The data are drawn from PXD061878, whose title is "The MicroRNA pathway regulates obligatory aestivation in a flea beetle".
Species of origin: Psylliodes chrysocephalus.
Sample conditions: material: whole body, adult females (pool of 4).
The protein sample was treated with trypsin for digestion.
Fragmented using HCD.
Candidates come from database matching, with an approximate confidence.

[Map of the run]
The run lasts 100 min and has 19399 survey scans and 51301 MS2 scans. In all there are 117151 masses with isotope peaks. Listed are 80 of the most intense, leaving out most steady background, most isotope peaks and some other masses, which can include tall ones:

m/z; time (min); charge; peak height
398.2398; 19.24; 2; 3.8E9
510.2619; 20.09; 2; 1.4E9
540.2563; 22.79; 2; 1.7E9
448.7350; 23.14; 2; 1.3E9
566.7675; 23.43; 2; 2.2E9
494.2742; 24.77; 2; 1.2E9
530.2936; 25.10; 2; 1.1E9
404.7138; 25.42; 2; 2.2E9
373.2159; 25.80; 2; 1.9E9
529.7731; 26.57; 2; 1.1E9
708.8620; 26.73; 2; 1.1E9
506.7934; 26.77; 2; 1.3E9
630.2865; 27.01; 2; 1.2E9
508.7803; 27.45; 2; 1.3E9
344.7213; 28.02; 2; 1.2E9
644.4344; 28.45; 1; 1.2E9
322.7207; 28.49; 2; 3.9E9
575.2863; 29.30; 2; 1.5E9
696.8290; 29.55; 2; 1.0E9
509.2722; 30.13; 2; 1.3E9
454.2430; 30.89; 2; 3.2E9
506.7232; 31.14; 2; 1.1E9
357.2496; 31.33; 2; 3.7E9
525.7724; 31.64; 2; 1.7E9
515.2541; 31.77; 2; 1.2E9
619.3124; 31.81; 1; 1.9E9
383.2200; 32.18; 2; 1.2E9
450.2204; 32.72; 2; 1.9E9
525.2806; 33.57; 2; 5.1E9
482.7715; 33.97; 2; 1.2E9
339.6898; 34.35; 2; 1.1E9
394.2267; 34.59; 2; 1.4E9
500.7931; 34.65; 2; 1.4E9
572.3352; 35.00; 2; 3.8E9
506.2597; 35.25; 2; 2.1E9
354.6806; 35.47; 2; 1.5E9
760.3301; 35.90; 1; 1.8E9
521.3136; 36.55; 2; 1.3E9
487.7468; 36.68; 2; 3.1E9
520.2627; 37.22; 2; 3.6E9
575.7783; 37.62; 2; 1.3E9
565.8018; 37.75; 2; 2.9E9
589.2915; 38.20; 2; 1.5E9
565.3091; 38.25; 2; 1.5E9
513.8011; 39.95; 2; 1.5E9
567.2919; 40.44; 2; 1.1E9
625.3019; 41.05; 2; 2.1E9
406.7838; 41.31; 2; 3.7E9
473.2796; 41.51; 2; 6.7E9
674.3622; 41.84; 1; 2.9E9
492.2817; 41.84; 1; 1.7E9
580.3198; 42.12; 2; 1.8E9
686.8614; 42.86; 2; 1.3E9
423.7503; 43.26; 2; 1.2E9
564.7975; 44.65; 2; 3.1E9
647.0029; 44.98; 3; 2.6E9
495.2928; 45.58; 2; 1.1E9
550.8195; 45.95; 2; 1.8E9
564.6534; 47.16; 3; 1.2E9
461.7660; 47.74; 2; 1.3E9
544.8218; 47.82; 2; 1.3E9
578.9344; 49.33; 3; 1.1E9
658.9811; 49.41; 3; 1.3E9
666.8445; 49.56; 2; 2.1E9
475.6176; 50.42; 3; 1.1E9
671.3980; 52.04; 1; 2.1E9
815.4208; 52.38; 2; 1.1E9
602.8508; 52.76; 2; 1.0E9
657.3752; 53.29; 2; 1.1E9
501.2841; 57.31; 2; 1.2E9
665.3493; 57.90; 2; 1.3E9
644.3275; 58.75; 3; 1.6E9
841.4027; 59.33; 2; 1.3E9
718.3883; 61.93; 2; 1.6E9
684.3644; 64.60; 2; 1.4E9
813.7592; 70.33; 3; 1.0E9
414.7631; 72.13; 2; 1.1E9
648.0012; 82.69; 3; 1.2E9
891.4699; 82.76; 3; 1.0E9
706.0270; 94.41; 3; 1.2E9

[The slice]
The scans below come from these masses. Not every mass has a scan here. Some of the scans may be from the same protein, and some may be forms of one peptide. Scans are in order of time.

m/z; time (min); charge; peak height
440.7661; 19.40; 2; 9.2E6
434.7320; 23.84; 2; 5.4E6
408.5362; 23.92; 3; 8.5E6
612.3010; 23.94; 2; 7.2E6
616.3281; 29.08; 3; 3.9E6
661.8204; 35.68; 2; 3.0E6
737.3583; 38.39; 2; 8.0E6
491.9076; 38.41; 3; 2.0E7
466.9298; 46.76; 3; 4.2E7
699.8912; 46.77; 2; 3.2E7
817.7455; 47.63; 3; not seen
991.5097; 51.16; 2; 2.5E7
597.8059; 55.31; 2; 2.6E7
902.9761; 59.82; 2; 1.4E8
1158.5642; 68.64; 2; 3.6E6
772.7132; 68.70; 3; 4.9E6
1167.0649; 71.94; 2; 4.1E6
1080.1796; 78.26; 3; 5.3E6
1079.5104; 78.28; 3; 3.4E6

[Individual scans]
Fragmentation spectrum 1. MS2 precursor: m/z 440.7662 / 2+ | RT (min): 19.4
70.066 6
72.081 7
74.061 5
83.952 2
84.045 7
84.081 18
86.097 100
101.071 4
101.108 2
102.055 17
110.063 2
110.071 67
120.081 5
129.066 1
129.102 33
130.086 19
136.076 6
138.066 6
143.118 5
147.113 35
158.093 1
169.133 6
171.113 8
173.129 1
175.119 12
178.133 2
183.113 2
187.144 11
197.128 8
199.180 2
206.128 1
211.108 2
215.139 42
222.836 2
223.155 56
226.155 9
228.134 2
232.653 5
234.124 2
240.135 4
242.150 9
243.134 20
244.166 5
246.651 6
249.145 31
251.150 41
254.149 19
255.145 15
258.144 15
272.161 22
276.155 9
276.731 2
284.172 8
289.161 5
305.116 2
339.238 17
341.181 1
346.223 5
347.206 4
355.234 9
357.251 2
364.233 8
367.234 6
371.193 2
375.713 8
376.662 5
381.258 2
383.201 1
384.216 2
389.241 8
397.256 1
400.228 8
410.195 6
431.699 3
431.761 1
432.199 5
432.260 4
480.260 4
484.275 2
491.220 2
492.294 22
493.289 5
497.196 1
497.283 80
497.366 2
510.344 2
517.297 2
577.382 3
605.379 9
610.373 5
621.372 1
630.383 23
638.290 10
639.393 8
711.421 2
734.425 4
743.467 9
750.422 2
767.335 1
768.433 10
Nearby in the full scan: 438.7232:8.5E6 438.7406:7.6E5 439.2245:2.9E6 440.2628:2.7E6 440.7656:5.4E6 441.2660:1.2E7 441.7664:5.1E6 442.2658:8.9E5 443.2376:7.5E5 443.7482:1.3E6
Suggested sequence: HILQIEK
Confidence in the match: 0.99
Alternative assignments: none
From: Obscurin (PSYICH_LOCUS8494, A0A9P0GFX6)
Peak identities: 147.113 (y1), 276.155 (y2), 389.241 (y3), 517.297 (y4), 630.383 (y5), 743.467 (y6), 251.150 (b2), 364.233 (b3), 492.294 (b4), 246.651 (b4(2+)), 605.379 (b5), 734.425 (b6), 129.102 (y1-H2O), 130.086 (y1-NH3), 258.144 (y2-H2O), 346.223 (b3-H2O), 223.155 (a2), 577.382 (a5), 431.761 (precursor-H2O(2+)), 215.139 (int. IE-CO), 242.150 (int. LQ), 243.134 (int. IE), 355.234 (int. ILQ), 371.193 (int. QIE), 484.275 (int. LQIE), 84.045 (imm E-H2O), 84.081 (imm K-NH3), 86.097 (imm L/I), 101.071 (imm Q), 101.108 (imm K), 102.055 (imm E), 110.071 (imm H)

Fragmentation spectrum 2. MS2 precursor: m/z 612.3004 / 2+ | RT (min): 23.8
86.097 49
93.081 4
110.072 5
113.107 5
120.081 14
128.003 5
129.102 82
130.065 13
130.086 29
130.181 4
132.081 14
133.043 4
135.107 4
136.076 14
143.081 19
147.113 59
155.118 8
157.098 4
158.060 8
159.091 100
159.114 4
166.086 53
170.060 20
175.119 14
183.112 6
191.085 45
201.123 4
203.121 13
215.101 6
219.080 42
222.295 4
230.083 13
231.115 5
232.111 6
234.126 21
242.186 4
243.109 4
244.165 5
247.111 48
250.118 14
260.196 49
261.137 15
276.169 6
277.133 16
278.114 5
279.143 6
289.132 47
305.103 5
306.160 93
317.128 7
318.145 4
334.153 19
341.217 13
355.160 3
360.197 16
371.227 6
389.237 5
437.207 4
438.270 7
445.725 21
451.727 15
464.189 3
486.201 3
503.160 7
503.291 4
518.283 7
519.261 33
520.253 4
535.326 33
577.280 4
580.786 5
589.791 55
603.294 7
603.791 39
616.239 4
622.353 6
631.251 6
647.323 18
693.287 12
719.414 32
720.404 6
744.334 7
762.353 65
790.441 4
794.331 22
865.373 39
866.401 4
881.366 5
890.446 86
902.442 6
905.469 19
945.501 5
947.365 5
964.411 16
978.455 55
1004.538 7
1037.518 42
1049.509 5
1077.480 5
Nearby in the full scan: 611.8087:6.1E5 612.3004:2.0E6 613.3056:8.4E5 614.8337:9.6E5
Suggested sequence: WFKDEEEIK
Confidence in the match: 0.99
Alternative assignments: none
From: Obscurin (PSYICH_LOCUS8494, A0A9P0GFX6)
Peak identities: 147.113 (y1), 260.196 (y2), 389.237 (y3), 518.283 (y4), 647.323 (y5), 762.353 (y6), 890.446 (y7), 445.725 (y7(2+)), 1037.518 (y8), 519.261 (y8(2+)), 334.153 (b2), 577.280 (b4), 964.411 (b7), 1077.480 (b8), 129.102 (y1-H2O), 130.086 (y1-NH3), 242.186 (y2-H2O), 371.227 (y3-H2O), 744.334 (y6-H2O), 437.207 (y7-NH3(2+)), 947.365 (b7-NH3), 306.160 (a2), 603.294 (precursor-H2O(2+)), 603.791 (precursor-NH3(2+)), 276.169 (int. FK), 503.160 (int. DEEE), 86.097 (imm L/I), 120.081 (imm F), 159.091 (imm W)

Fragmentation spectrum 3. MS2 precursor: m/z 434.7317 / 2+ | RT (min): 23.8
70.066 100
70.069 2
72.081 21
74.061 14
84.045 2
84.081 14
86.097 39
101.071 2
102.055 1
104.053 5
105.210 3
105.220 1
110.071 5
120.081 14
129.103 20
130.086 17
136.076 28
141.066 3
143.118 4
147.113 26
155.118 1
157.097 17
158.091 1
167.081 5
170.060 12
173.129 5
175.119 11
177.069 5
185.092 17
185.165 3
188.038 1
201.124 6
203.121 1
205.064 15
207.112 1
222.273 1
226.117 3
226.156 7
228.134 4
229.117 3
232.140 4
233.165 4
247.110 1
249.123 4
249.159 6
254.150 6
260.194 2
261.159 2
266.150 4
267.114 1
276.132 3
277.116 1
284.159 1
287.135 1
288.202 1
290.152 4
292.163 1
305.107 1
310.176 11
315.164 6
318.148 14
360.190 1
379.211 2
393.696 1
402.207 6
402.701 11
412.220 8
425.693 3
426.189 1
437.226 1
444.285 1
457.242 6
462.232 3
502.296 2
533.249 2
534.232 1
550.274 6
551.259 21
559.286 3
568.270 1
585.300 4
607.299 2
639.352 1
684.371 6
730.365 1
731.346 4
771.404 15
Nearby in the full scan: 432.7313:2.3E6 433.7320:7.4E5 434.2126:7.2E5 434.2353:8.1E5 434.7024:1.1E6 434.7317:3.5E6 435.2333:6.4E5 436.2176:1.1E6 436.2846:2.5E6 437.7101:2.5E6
Suggested sequence: PSVQFYK
Confidence in the match: 0.99
Alternative assignments: none
From: Obscurin (PSYICH_LOCUS8494, A0A9P0GFX6)
Peak identities: 147.113 (y1), 310.176 (y2), 457.242 (y3), 585.300 (y4), 684.371 (y5), 771.404 (y6), 185.092 (b2), 284.159 (b3), 412.220 (b4), 559.286 (b5), 129.103 (y1-H2O), 130.086 (y1-NH3), 292.163 (y2-H2O), 568.270 (y4-NH3), 167.081 (b2-H2O), 266.150 (b3-H2O), 157.097 (a2), 228.134 (int. VQ), 276.132 (int. QF), 315.164 (int. SVQ), 462.232 (int. SVQF), 70.066 (imm P), 72.081 (imm V), 84.045 (imm Q-NH3), 84.081 (imm K-NH3), 101.071 (imm Q), 120.081 (imm F), 136.076 (imm Y)

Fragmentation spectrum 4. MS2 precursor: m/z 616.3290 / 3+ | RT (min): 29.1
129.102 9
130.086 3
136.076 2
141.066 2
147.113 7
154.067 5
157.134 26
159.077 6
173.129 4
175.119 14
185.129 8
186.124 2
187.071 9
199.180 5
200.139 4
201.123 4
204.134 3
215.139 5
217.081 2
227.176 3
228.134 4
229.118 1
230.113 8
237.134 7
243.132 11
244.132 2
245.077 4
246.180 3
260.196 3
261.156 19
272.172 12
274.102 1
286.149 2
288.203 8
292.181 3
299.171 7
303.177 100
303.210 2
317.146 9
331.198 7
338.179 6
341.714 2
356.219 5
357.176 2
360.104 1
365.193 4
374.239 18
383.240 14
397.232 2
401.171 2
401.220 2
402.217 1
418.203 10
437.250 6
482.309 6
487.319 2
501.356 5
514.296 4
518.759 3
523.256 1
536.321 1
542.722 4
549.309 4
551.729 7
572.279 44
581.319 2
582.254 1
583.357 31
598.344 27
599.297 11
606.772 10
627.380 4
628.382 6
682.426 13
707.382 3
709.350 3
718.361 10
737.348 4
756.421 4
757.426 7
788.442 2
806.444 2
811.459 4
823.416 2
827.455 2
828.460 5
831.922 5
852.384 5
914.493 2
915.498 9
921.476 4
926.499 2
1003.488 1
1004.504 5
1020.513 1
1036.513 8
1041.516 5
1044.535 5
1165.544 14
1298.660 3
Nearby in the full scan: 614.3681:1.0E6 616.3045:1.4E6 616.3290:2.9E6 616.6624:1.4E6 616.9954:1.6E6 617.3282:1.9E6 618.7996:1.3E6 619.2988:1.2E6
Suggested sequence: AINIHGTVDDEVTVHVK
Confidence in the match: 0.99
Alternative assignments: none
From: Obscurin (PSYICH_LOCUS8494, A0A9P0GFX6)
Peak identities: 147.113 (y1), 246.180 (y2), 383.240 (y3), 482.309 (y4), 583.357 (y5), 292.181 (y5(2+)), 682.426 (y6), 341.714 (y6(2+)), 811.459 (y7), 926.499 (y8), 1041.516 (y9), 1298.660 (y12), 718.361 (y13(2+)), 831.922 (y15(2+)), 185.129 (b2), 299.171 (b3), 549.309 (b5), 707.382 (b7), 806.444 (b8), 921.476 (b9), 1036.513 (b10), 518.759 (b10(2+)), 1165.544 (b11), 129.102 (y1-H2O), 130.086 (y1-NH3), 397.232 (y7-H2O(2+)), 709.350 (y13-H2O(2+)), 823.416 (y15-NH3(2+)), 788.442 (b8-H2O), 157.134 (a2), 338.179 (int. TVH), 360.104 (int. DDE), 365.193 (int. NIH), 437.250 (int. VTVH)

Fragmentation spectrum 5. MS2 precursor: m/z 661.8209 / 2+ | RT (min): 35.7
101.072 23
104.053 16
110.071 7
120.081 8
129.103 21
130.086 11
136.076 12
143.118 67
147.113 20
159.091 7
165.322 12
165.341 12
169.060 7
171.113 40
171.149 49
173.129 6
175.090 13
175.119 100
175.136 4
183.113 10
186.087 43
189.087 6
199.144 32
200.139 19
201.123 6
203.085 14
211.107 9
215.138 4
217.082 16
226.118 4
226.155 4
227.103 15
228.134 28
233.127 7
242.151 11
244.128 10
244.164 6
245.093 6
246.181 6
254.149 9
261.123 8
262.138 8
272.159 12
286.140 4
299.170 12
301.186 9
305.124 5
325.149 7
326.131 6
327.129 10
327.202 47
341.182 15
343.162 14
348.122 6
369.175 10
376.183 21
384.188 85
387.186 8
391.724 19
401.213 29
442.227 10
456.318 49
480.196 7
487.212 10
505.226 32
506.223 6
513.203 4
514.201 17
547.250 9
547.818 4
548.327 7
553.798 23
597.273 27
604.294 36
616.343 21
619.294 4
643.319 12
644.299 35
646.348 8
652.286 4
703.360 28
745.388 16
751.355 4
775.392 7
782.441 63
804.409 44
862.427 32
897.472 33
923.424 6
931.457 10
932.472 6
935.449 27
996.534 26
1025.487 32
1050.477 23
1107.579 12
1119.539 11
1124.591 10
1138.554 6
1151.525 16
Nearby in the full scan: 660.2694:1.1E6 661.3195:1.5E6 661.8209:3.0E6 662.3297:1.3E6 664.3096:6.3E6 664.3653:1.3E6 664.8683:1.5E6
Suggested sequence: GLTDMTVVENDK with an M+1 precursor
Confidence in the match: 0.99
Alternative assignments: none
From: Obscurin (PSYICH_LOCUS8494, A0A9P0GFX6)
Peak identities: 147.113 (y1), 262.138 (y2), 376.183 (y3), 505.226 (y4), 604.294 (y5), 703.360 (y6), 804.409 (y7), 935.449 (y8), 1050.477 (y9), 1151.525 (y10), 171.113 (b2), 272.159 (b3), 387.186 (b4), 129.103 (y1-H2O), 130.086 (y1-NH3), 244.128 (y2-H2O), 487.212 (y4-H2O), 254.149 (b3-H2O), 369.175 (b4-H2O), 143.118 (a2), 244.164 (a3), 325.149 (int. VEN-H2O), 343.162 (int. VEN), 348.122 (int. TDM), 442.227 (int. VVEN), 104.053 (imm M)

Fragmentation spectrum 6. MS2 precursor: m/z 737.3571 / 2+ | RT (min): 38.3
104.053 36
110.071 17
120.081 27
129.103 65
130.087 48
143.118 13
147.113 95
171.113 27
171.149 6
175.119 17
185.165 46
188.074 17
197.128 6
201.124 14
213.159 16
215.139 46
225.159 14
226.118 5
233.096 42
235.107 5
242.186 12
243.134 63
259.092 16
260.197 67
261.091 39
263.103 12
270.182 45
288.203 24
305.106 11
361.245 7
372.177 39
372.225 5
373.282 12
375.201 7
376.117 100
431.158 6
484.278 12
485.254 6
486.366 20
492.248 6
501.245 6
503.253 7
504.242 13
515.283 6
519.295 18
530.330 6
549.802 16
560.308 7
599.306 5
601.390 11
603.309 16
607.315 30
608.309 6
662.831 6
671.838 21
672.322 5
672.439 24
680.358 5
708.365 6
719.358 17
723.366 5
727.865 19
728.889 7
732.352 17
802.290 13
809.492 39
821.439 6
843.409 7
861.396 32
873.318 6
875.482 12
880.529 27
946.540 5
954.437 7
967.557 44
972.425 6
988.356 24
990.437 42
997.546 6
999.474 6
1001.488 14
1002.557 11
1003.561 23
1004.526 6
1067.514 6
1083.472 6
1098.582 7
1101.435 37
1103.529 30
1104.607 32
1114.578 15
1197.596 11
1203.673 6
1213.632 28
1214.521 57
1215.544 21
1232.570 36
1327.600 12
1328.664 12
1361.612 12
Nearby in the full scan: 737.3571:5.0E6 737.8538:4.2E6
Suggested sequence: MEDMSAHADLLLK
Confidence in the match: 0.99
Alternative assignments: none
From: Obscurin (PSYICH_LOCUS8494, A0A9P0GFX6)
Peak identities: 147.113 (y1), 260.197 (y2), 373.282 (y3), 486.366 (y4), 601.390 (y5), 672.439 (y6), 809.492 (y7), 880.529 (y8), 967.557 (y9), 484.278 (y9(2+)), 549.802 (y10(2+)), 1213.632 (y11), 607.315 (y11(2+)), 671.838 (y12(2+)), 261.091 (b2), 376.117 (b3), 802.290 (b7), 873.318 (b8), 988.356 (b9), 1101.435 (b10), 1214.521 (b11), 1327.600 (b12), 129.103 (y1-H2O), 130.087 (y1-NH3), 242.186 (y2-H2O), 662.831 (y12-H2O(2+)), 233.096 (a2), 104.053 (imm M), 110.071 (imm H)

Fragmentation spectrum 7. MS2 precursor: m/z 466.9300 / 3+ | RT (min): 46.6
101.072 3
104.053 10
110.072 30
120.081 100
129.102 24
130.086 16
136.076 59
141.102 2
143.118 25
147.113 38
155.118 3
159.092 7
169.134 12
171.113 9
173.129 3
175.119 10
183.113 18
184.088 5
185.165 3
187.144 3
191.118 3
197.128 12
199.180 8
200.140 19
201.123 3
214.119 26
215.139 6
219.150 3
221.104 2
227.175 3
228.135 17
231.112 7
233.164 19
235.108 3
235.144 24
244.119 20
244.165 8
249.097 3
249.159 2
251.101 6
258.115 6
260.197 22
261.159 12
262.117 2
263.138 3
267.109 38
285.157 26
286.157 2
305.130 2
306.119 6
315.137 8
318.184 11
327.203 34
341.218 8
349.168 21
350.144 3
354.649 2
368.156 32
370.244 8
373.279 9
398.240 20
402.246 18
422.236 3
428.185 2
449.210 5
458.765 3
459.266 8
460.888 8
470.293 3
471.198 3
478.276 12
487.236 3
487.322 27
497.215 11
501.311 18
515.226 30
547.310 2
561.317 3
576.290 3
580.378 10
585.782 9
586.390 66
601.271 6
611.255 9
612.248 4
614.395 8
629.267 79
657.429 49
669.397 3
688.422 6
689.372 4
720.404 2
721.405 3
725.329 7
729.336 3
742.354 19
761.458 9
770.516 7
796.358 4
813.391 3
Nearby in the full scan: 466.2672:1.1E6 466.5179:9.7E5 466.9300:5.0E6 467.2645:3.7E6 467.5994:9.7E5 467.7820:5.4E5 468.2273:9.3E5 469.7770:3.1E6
Suggested sequence: HETFNLAVNLIK
Confidence in the match: 0.99
Alternative assignments: none
From: Obscurin (PSYICH_LOCUS8494, A0A9P0GFX6)
Peak identities: 147.113 (y1), 260.197 (y2), 373.279 (y3), 187.144 (y3(2+)), 487.322 (y4), 244.165 (y4(2+)), 586.390 (y5), 657.429 (y6), 770.516 (y7), 267.109 (b2), 368.156 (b3), 515.226 (b4), 258.115 (b4(2+)), 629.267 (b5), 315.137 (b5(2+)), 742.354 (b6), 813.391 (b7), 129.102 (y1-H2O), 130.086 (y1-NH3), 470.293 (y4-NH3), 249.097 (b2-H2O), 350.144 (b3-H2O), 497.215 (b4-H2O), 611.255 (b5-H2O), 612.248 (b5-NH3), 725.329 (b6-NH3), 796.358 (b7-NH3), 601.271 (a5), 143.118 (int. AV-CO), 171.113 (int. AV), 199.180 (int. LI-CO), 200.140 (int. NL-CO), 214.119 (int. VN), 227.175 (int. LI), 228.135 (int. NL), 262.117 (int. FN), 285.157 (int. AVN), 327.203 (int. VNL), 341.218 (int. NLI), 398.240 (int. NLAV), 110.072 (imm H), 120.081 (imm F)

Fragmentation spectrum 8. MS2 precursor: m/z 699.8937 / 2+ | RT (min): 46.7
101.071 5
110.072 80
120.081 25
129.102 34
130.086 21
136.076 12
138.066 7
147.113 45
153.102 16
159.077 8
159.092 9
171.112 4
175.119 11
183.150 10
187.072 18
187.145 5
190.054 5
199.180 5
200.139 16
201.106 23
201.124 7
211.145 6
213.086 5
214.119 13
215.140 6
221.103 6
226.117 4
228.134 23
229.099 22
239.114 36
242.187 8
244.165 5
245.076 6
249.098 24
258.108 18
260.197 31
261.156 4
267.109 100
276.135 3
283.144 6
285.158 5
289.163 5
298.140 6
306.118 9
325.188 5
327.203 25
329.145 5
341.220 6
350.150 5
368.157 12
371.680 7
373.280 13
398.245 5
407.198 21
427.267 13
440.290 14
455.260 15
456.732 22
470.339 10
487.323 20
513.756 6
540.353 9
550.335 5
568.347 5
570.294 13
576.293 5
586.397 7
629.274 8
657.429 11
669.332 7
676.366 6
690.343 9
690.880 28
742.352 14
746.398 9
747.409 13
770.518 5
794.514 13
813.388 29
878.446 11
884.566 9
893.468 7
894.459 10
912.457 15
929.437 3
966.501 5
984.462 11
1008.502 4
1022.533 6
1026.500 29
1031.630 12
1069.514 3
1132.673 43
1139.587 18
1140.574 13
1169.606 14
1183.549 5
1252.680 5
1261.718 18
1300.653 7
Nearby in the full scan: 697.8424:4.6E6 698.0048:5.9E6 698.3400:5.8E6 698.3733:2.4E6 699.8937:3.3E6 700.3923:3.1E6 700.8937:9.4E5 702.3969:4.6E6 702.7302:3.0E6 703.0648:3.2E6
The same neutral mass as scan 7, at another charge and at about the same time. Recurring here: that scan's b7, y1, y2, y3, y4, y5, y6 and y7.
Suggested sequence: HETFNLAVNLIK
Confidence in the match: 0.99
Alternative assignments: none
From: Obscurin (PSYICH_LOCUS8494, A0A9P0GFX6)
Peak identities: 147.113 (y1), 260.197 (y2), 373.280 (y3), 487.323 (y4), 586.397 (y5), 657.429 (y6), 770.518 (y7), 1031.630 (y9), 1132.673 (y10), 1261.718 (y11), 267.109 (b2), 368.157 (b3), 629.274 (b5), 742.352 (b6), 371.680 (b6(2+)), 813.388 (b7), 407.198 (b7(2+)), 912.457 (b8), 456.732 (b8(2+)), 1026.500 (b9), 513.756 (b9(2+)), 1139.587 (b10), 570.294 (b10(2+)), 1252.680 (b11), 129.102 (y1-H2O), 130.086 (y1-NH3), 242.187 (y2-H2O), 249.098 (b2-H2O), 350.150 (b3-H2O), 239.114 (a2), 690.880 (precursor-H2O(2+)), 171.112 (int. AV), 200.139 (int. NL-CO), 214.119 (int. VN), 228.134 (int. NL), 285.158 (int. AVN), 327.203 (int. VNL), 341.220 (int. NLI), 440.290 (int. VNLI), 110.072 (imm H), 120.081 (imm F)

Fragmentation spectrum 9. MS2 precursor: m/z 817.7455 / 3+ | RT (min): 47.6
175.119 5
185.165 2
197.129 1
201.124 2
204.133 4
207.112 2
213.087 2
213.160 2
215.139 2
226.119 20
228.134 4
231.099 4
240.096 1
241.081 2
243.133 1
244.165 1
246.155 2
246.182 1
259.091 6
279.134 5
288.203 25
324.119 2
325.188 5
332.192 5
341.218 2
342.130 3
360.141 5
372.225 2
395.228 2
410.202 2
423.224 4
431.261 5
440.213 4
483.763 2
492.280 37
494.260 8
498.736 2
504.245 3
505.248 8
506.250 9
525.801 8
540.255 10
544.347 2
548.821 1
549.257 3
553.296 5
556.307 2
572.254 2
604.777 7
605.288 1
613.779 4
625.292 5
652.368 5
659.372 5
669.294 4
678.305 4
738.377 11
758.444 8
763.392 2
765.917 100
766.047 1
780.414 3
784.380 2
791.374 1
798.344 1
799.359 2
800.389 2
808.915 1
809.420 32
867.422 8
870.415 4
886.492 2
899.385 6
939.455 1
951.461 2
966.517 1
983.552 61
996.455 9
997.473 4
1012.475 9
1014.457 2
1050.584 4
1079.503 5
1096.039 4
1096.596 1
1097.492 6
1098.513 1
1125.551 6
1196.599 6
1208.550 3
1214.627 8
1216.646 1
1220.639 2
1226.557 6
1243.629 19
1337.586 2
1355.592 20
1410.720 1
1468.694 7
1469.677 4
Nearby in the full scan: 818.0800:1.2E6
Suggested sequence: VTHTDAIEETEEIPQVDIVQGK
Confidence in the match: 0.99
Alternative assignments: none
From: Obscurin (PSYICH_LOCUS8494, A0A9P0GFX6)
Peak identities: 204.133 (y2), 332.192 (y3), 431.261 (y4), 544.347 (y5), 659.372 (y6), 758.444 (y7), 886.492 (y8), 983.552 (y9), 492.280 (y9(2+)), 548.821 (y10(2+)), 201.124 (b2), 625.292 (b6), 738.377 (b7), 867.422 (b8), 996.455 (b9), 498.736 (b9(2+)), 549.257 (b10(2+)), 1226.557 (b11), 613.779 (b11(2+)), 1355.592 (b12), 678.305 (b12(2+)), 1468.694 (b13), 966.517 (y9-NH3), 483.763 (y9-NH3(2+)), 1079.503 (b10-H2O), 540.255 (b10-H2O(2+)), 1208.550 (b11-H2O), 604.777 (b11-H2O(2+)), 1337.586 (b12-H2O), 669.294 (b12-H2O(2+)), 325.188 (int. PQV), 341.218 (int. IVQ), 342.130 (int. EET-H2O), 360.141 (int. EET), 440.213 (int. PQVD), 553.296 (int. PQVDI), 652.368 (int. PQVDIV)

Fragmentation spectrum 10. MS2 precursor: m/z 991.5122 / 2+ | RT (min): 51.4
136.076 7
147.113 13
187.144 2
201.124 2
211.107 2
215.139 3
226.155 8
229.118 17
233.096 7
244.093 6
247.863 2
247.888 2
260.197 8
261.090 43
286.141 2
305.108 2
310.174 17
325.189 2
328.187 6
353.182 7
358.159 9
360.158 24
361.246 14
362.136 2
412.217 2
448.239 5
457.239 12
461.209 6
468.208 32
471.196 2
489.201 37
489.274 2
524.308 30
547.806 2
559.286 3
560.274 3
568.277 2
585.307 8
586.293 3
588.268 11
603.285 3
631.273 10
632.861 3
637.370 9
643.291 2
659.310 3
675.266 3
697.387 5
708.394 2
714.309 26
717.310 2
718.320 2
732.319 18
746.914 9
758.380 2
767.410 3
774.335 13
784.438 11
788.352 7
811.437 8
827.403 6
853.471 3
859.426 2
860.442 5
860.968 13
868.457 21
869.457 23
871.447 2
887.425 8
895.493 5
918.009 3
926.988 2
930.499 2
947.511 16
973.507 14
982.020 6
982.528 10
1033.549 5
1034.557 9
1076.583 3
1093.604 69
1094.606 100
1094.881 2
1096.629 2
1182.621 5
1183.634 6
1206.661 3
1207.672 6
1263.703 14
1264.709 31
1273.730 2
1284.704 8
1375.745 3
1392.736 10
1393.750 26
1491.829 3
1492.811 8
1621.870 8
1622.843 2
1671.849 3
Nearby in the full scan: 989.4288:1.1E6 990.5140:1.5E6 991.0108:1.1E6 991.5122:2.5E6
Suggested sequence: MEVEVEGIPKPSVQ(+0.98)FYK with an M+1 precursor
Confidence in the match: 0.80
Alternative assignments: MEVEVEGIPKPSVQFYK with an M+2 precursor [0.10]
From: Obscurin (PSYICH_LOCUS8494, A0A9P0GFX6)
Peak identities for the first candidate: 147.113 (y1), 310.174 (y2), 457.239 (y3), 586.293 (y4), 869.457 (y7), 1094.606 (y9), 547.806 (y9(2+)), 1207.672 (y10), 1264.709 (y11), 632.861 (y11(2+)), 1393.750 (y12), 697.387 (y12(2+)), 1492.811 (y13), 746.914 (y13(2+)), 1621.870 (y14), 811.437 (y14(2+)), 860.968 (y15(2+)), 261.090 (b2), 360.158 (b3), 489.201 (b4), 588.268 (b5), 717.310 (b6), 774.335 (b7), 887.425 (b8), 1671.849 (b15), 568.277 (y4-H2O), 1076.583 (y9-H2O), 1375.745 (y12-H2O), 471.196 (b4-H2O), 827.403 (b15-H2O(2+)), 233.096 (a2), 461.209 (a4), 859.426 (a8), 982.020 (precursor-H2O(2+)), 201.124 (int. EV-CO), 211.107 (int. EV-H2O), 226.155 (int. PK), 229.118 (int. EV), 286.141 (int. VEG), 328.187 (int. VEV), 560.274 (int. PSVQ(+0.98)F), 136.076 (imm Y), 718.320 (b6 13C), 982.528 (precursor-H2O(2+) 13C)

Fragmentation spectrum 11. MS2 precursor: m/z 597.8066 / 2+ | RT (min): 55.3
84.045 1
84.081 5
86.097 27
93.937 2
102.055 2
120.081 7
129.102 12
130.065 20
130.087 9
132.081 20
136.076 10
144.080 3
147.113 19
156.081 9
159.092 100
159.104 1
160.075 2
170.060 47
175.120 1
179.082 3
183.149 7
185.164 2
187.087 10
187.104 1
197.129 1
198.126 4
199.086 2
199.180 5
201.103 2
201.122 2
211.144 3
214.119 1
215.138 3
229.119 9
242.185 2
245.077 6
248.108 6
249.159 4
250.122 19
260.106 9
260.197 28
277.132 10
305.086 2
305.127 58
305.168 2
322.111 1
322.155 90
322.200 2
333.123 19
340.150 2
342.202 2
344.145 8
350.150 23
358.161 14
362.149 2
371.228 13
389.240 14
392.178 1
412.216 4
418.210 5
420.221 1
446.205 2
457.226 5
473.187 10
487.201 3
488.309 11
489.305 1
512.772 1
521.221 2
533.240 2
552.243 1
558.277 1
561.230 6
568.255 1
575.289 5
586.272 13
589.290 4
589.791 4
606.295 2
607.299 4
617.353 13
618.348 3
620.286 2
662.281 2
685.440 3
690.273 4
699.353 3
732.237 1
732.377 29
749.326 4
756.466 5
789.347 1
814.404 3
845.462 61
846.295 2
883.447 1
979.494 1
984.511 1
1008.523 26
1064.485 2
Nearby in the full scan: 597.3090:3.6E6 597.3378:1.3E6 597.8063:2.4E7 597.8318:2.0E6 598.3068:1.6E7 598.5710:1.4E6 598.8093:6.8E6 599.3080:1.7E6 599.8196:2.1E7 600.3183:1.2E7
Suggested sequence: WYLDEVEIK
Confidence in the match: 0.99
Alternative assignments: none
From: Obscurin (PSYICH_LOCUS8494, A0A9P0GFX6)
Peak identities: 147.113 (y1), 260.197 (y2), 389.240 (y3), 488.309 (y4), 617.353 (y5), 732.377 (y6), 845.462 (y7), 1008.523 (y8), 350.150 (b2), 129.102 (y1-H2O), 130.087 (y1-NH3), 242.185 (y2-H2O), 371.228 (y3-H2O), 322.155 (a2), 589.290 (precursor-NH3(2+)), 201.122 (int. LD-CO), 229.119 (int. LD), 245.077 (int. DE), 340.150 (int. LDE-H2O), 342.202 (int. VEI), 344.145 (int. DEV), 358.161 (int. LDE), 392.178 (int. YLD), 473.187 (int. DEVE), 521.221 (int. YLDE), 84.045 (imm E-H2O), 84.081 (imm K-NH3), 86.097 (imm L/I), 102.055 (imm E), 136.076 (imm Y), 159.092 (imm W), 589.791 (precursor-NH3(2+) 13C)

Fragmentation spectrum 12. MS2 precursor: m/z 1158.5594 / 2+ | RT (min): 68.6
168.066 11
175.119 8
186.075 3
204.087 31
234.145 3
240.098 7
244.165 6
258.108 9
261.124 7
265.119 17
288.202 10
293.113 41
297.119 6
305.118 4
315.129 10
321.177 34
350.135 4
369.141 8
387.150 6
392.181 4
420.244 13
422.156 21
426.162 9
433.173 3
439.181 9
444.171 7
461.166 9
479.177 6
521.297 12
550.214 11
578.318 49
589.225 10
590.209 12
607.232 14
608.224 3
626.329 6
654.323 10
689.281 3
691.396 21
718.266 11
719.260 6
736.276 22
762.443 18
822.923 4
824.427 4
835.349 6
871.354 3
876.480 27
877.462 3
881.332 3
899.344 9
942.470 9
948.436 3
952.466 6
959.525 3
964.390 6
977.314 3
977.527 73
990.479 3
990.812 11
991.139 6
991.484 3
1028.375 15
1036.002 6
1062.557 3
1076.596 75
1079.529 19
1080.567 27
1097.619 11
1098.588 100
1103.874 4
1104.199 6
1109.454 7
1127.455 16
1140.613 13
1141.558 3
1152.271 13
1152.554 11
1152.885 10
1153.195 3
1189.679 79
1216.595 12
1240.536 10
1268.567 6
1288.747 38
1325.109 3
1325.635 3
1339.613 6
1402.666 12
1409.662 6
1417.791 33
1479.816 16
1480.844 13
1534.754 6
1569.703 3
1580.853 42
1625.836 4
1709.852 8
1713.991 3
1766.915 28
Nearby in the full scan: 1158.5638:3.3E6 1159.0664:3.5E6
Suggested sequence: YEEQGEYEVIVTNALGTVSSK
Confidence in the match: 0.90
Alternative assignments: none
From: Obscurin (PSYICH_LOCUS8494, A0A9P0GFX6)
Peak identities: 234.145 (y2), 321.177 (y3), 420.244 (y4), 521.297 (y5), 578.318 (y6), 691.396 (y7), 876.480 (y9), 977.527 (y10), 1076.596 (y11), 1189.679 (y12), 1288.747 (y13), 1417.791 (y14), 1580.853 (y15), 1766.915 (y17), 293.113 (b2), 422.156 (b3), 550.214 (b4), 607.232 (b5), 736.276 (b6), 899.344 (b7), 1028.375 (b8), 1127.455 (b9), 1240.536 (b10), 1339.613 (b11), 959.525 (y10-H2O), 589.225 (b5-H2O), 590.209 (b5-NH3), 718.266 (b6-H2O), 881.332 (b7-H2O), 265.119 (a2), 240.098 (int. EQ-H2O), 258.108 (int. EQ), 297.119 (int. EQG-H2O), 315.129 (int. EQG), 350.135 (int. GEY), 369.141 (int. EEQ-H2O), 387.150 (int. EEQ), 392.181 (int. YEV), 444.171 (int. EEQG), 479.177 (int. GEYE)

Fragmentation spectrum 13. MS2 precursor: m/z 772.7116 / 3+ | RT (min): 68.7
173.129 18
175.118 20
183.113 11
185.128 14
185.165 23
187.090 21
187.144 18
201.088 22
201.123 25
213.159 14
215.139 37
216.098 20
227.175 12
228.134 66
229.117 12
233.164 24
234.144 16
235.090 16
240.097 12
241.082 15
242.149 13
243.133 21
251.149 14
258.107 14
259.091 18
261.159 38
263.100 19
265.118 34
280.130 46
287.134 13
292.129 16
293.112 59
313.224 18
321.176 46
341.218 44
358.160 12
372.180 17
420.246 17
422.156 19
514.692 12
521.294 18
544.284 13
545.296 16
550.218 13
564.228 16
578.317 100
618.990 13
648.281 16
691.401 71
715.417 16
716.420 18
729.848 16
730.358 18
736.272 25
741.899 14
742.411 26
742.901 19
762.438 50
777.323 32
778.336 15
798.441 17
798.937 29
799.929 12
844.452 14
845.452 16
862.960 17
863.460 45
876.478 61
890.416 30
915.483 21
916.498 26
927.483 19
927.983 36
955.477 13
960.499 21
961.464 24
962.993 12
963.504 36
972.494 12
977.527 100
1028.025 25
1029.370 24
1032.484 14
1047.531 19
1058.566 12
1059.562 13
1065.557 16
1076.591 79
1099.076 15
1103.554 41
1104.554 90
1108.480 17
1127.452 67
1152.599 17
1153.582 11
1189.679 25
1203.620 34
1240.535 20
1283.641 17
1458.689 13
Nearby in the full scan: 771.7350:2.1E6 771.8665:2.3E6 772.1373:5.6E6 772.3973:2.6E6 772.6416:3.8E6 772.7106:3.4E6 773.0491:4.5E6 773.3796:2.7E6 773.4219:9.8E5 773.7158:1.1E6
The same neutral mass as scan 12, in a different charge state and at about the same time. The peaks in common include scan 12's y4, y5, y6, y7, y9, y10, y11 and y12.
Suggested sequence: YEEQGEYEVIVTNALGTVSSK
Confidence in the match: 0.99
Alternative assignments: none
From: Obscurin (PSYICH_LOCUS8494, A0A9P0GFX6)
Peak identities: 234.144 (y2), 321.176 (y3), 420.246 (y4), 521.294 (y5), 578.317 (y6), 691.401 (y7), 762.438 (y8), 876.478 (y9), 977.527 (y10), 1076.591 (y11), 1189.679 (y12), 293.112 (b2), 422.156 (b3), 550.218 (b4), 736.272 (b6), 1127.452 (b9), 1240.535 (b10), 960.499 (y10-NH3), 1059.562 (y11-NH3), 265.118 (a2), 242.149 (int. ALG), 287.134 (int. TNA)

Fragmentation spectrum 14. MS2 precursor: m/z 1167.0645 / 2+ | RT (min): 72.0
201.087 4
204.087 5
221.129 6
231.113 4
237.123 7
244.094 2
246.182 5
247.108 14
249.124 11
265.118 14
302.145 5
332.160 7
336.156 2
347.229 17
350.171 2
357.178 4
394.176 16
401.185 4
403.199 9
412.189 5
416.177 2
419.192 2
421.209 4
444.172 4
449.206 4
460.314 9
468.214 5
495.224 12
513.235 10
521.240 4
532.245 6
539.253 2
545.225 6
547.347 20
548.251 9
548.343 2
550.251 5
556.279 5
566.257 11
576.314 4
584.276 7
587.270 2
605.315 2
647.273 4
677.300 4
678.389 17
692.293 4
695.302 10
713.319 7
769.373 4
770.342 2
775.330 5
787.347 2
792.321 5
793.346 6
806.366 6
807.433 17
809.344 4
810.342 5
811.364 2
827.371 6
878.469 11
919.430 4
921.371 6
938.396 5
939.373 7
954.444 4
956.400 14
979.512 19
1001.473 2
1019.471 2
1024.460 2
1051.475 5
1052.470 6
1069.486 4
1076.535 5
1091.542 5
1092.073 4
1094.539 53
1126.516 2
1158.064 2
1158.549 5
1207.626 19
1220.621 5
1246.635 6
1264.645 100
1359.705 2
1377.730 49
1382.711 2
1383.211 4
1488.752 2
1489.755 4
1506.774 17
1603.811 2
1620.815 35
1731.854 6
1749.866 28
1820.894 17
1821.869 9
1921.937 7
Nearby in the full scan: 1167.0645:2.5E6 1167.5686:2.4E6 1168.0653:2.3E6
Suggested sequence: YTFTAENELGIDTAEMSLTVK
Confidence in the match: 0.99
Alternative assignments: none
From: Obscurin (PSYICH_LOCUS8494, A0A9P0GFX6)
Peak identities: 246.182 (y2), 347.229 (y3), 460.314 (y4), 547.347 (y5), 678.389 (y6), 807.433 (y7), 878.469 (y8), 979.512 (y9), 1094.539 (y10), 1207.626 (y11), 1264.645 (y12), 1377.730 (y13), 1506.774 (y14), 1620.815 (y15), 1749.866 (y16), 1820.894 (y17), 1921.937 (y18), 265.118 (b2), 412.189 (b3), 513.235 (b4), 584.276 (b5), 713.319 (b6), 827.371 (b7), 956.400 (b8), 1069.486 (b9), 1126.516 (b10), 1076.535 (y10-H2O), 539.253 (y10-NH3(2+)), 1246.635 (y12-H2O), 1359.705 (y13-H2O), 1488.752 (y14-H2O), 1489.755 (y14-NH3), 1603.811 (y15-NH3), 1731.854 (y16-H2O), 247.108 (b2-H2O), 394.176 (b3-H2O), 495.224 (b4-H2O), 566.257 (b5-H2O), 695.302 (b6-H2O), 809.344 (b7-H2O), 810.342 (b7-NH3), 938.396 (b8-H2O), 939.373 (b8-NH3), 1051.475 (b9-H2O), 1052.470 (b9-NH3), 237.123 (a2), 556.279 (a5), 1158.064 (precursor-H2O(2+)), 1158.549 (precursor-NH3(2+)), 201.087 (int. AE), 221.129 (int. TF-CO), 231.113 (int. TF-H2O), 244.094 (int. EN), 249.124 (int. TF), 332.160 (int. TFT-H2O), 350.171 (int. TFT), 357.178 (int. NEL), 416.177 (int. TAEN), 421.209 (int. TFTA), 444.172 (int. AENE), 449.206 (int. FTAE)

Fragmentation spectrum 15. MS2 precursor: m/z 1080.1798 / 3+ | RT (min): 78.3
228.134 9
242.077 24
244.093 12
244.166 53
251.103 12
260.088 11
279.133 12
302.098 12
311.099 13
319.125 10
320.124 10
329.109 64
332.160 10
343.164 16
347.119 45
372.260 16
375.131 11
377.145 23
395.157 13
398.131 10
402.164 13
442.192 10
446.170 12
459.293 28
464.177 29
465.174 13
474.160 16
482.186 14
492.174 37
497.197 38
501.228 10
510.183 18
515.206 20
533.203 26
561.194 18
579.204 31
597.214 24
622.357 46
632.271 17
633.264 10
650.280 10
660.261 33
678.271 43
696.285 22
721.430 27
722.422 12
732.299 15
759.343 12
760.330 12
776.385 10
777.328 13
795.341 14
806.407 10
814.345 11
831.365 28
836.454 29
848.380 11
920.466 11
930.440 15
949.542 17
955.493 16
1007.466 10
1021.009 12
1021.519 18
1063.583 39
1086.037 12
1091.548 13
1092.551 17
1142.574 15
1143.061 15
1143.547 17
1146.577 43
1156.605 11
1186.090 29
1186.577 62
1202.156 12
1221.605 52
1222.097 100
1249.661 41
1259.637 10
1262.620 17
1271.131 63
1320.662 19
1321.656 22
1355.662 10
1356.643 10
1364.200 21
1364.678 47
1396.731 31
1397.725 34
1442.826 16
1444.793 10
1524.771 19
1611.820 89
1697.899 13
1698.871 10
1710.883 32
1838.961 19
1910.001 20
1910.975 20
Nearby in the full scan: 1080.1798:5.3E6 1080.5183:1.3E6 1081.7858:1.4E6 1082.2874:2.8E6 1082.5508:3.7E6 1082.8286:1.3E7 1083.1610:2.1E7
Suggested sequence: DSGSYSVVASNEMAQVSQFWNLDVYSKPK with an M+2 precursor
Confidence in the match: 0.98
Alternative assignments: none
From: Obscurin (PSYICH_LOCUS8494, A0A9P0GFX6)
Peak identities: 244.166 (y2), 372.260 (y3), 459.293 (y4), 622.357 (y5), 721.430 (y6), 836.454 (y7), 949.542 (y8), 1063.583 (y9), 1249.661 (y10), 1396.731 (y11), 1524.771 (y12), 1611.820 (y13), 806.407 (y13(2+)), 1710.883 (y14), 1838.961 (y15), 1910.001 (y16), 955.493 (y16(2+)), 1021.009 (y17(2+)), 1142.574 (y19(2+)), 1186.090 (y20(2+)), 1221.605 (y21(2+)), 1271.131 (y22(2+)), 1320.662 (y23(2+)), 1364.200 (y24(2+)), 260.088 (b3), 347.119 (b4), 510.183 (b5), 597.214 (b6), 696.285 (b7), 795.341 (b8), 1262.620 (y22-NH3(2+)), 1355.662 (y24-NH3(2+)), 242.077 (b3-H2O), 329.109 (b4-H2O), 492.174 (b5-H2O), 579.204 (b6-H2O), 678.271 (b7-H2O), 848.380 (b9-H2O), 319.125 (a4), 482.186 (a5), 228.134 (int. QV), 244.093 (int. NE), 251.103 (int. SY), 343.164 (int. NLD), 375.131 (int. NEM), 395.157 (int. SGSY), 402.164 (int. ASNE), 446.170 (int. NEMA), 1021.519 (y17(2+) 13C), 1222.097 (y21(2+) 13C), 1397.725 (y11 13C)

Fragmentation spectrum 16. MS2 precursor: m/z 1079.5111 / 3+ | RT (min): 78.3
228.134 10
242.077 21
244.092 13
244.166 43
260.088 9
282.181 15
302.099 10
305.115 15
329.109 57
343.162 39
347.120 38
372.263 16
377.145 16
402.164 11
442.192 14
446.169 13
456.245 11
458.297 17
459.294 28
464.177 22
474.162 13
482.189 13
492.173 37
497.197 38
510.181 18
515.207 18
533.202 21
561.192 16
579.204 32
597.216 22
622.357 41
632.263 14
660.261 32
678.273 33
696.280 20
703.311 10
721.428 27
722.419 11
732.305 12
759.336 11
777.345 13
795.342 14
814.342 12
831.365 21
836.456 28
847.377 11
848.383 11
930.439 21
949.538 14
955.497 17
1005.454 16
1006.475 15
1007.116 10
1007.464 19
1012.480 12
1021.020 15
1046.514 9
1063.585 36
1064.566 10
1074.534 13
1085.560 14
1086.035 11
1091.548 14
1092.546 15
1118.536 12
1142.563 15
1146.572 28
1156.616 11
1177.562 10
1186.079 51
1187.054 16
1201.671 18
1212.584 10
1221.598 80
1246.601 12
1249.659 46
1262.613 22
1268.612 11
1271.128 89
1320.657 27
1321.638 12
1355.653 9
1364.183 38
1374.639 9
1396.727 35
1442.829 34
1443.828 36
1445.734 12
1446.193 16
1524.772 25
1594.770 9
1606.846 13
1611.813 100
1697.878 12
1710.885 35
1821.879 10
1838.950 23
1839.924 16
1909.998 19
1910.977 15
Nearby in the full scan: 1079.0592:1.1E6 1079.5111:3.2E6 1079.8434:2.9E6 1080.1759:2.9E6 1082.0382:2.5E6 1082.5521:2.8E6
Suggested sequence: DSGSYSVVASNEMAQVSQFWNLDVYSKPK
Confidence in the match: 0.99
Alternative assignments: none
From: Obscurin (PSYICH_LOCUS8494, A0A9P0GFX6)
Peak identities: 244.166 (y2), 372.263 (y3), 459.294 (y4), 622.357 (y5), 721.428 (y6), 836.456 (y7), 949.538 (y8), 1063.585 (y9), 1249.659 (y10), 1396.727 (y11), 1524.772 (y12), 1611.813 (y13), 1710.885 (y14), 1838.950 (y15), 1909.998 (y16), 955.497 (y16(2+)), 1021.020 (y17(2+)), 1142.563 (y19(2+)), 1186.079 (y20(2+)), 1221.598 (y21(2+)), 1271.128 (y22(2+)), 1320.657 (y23(2+)), 1364.183 (y24(2+)), 1445.734 (y25(2+)), 260.088 (b3), 347.120 (b4), 510.181 (b5), 597.216 (b6), 696.280 (b7), 795.342 (b8), 1594.770 (y13-NH3), 1177.562 (y20-NH3(2+)), 1212.584 (y21-H2O(2+)), 1262.613 (y22-NH3(2+)), 1355.653 (y24-NH3(2+)), 242.077 (b3-H2O), 329.109 (b4-H2O), 492.173 (b5-H2O), 579.204 (b6-H2O), 678.273 (b7-H2O), 777.345 (b8-H2O), 848.383 (b9-H2O), 482.189 (a5), 228.134 (int. QV), 244.092 (int. NE), 343.162 (int. NLD), 402.164 (int. ASNE), 446.169 (int. NEMA)

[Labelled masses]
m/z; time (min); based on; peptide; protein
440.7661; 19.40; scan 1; HILQIEK; Obscurin (A0A9P0GFX6)
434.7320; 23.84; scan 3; PSVQFYK; Obscurin (A0A9P0GFX6)
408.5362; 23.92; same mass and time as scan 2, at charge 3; WFKDEEEIK; Obscurin (A0A9P0GFX6)
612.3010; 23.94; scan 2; WFKDEEEIK; Obscurin (A0A9P0GFX6)
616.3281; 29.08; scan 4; AINIHGTVDDEVTVHVK; Obscurin (A0A9P0GFX6)
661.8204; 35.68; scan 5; GLTDMTVVENDK with an M+1 precursor; Obscurin (A0A9P0GFX6)
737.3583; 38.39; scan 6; MEDMSAHADLLLK; Obscurin (A0A9P0GFX6)
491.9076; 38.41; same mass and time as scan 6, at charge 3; MEDMSAHADLLLK; Obscurin (A0A9P0GFX6)
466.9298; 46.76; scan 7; HETFNLAVNLIK; Obscurin (A0A9P0GFX6)
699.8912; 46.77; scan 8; HETFNLAVNLIK; Obscurin (A0A9P0GFX6)
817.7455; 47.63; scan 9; VTHTDAIEETEEIPQVDIVQGK; Obscurin (A0A9P0GFX6)
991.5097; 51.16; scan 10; MEVEVEGIPKPSVQ(+0.98)FYK with an M+1 precursor (uncertain); Obscurin (A0A9P0GFX6)
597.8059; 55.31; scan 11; WYLDEVEIK; Obscurin (A0A9P0GFX6)
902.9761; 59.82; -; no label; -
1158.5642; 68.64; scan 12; YEEQGEYEVIVTNALGTVSSK; Obscurin (A0A9P0GFX6)
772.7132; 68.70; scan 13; YEEQGEYEVIVTNALGTVSSK; Obscurin (A0A9P0GFX6)
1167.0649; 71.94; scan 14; YTFTAENELGIDTAEMSLTVK; Obscurin (A0A9P0GFX6)
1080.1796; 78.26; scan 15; DSGSYSVVASNEMAQVSQFWNLDVYSKPK with an M+2 precursor; Obscurin (A0A9P0GFX6)
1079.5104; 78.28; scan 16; DSGSYSVVASNEMAQVSQFWNLDVYSKPK; Obscurin (A0A9P0GFX6)

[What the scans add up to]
- Scans 1, 2, 3, 4, 5, 6, 7, 8, 9, 10, 11, 12, 13, 14, 15 and 16: 13 peptides of Obscurin (PSYICH_LOCUS8494, A0A9P0GFX6). These scans cover residues 1320-1340, 1349-1378, 1398-1404, 1409-1437, 1470-1478, 1511-1527, 1535-1546, 1564-1572, 1680-1712 and 1720-1741 of its 4436 residues.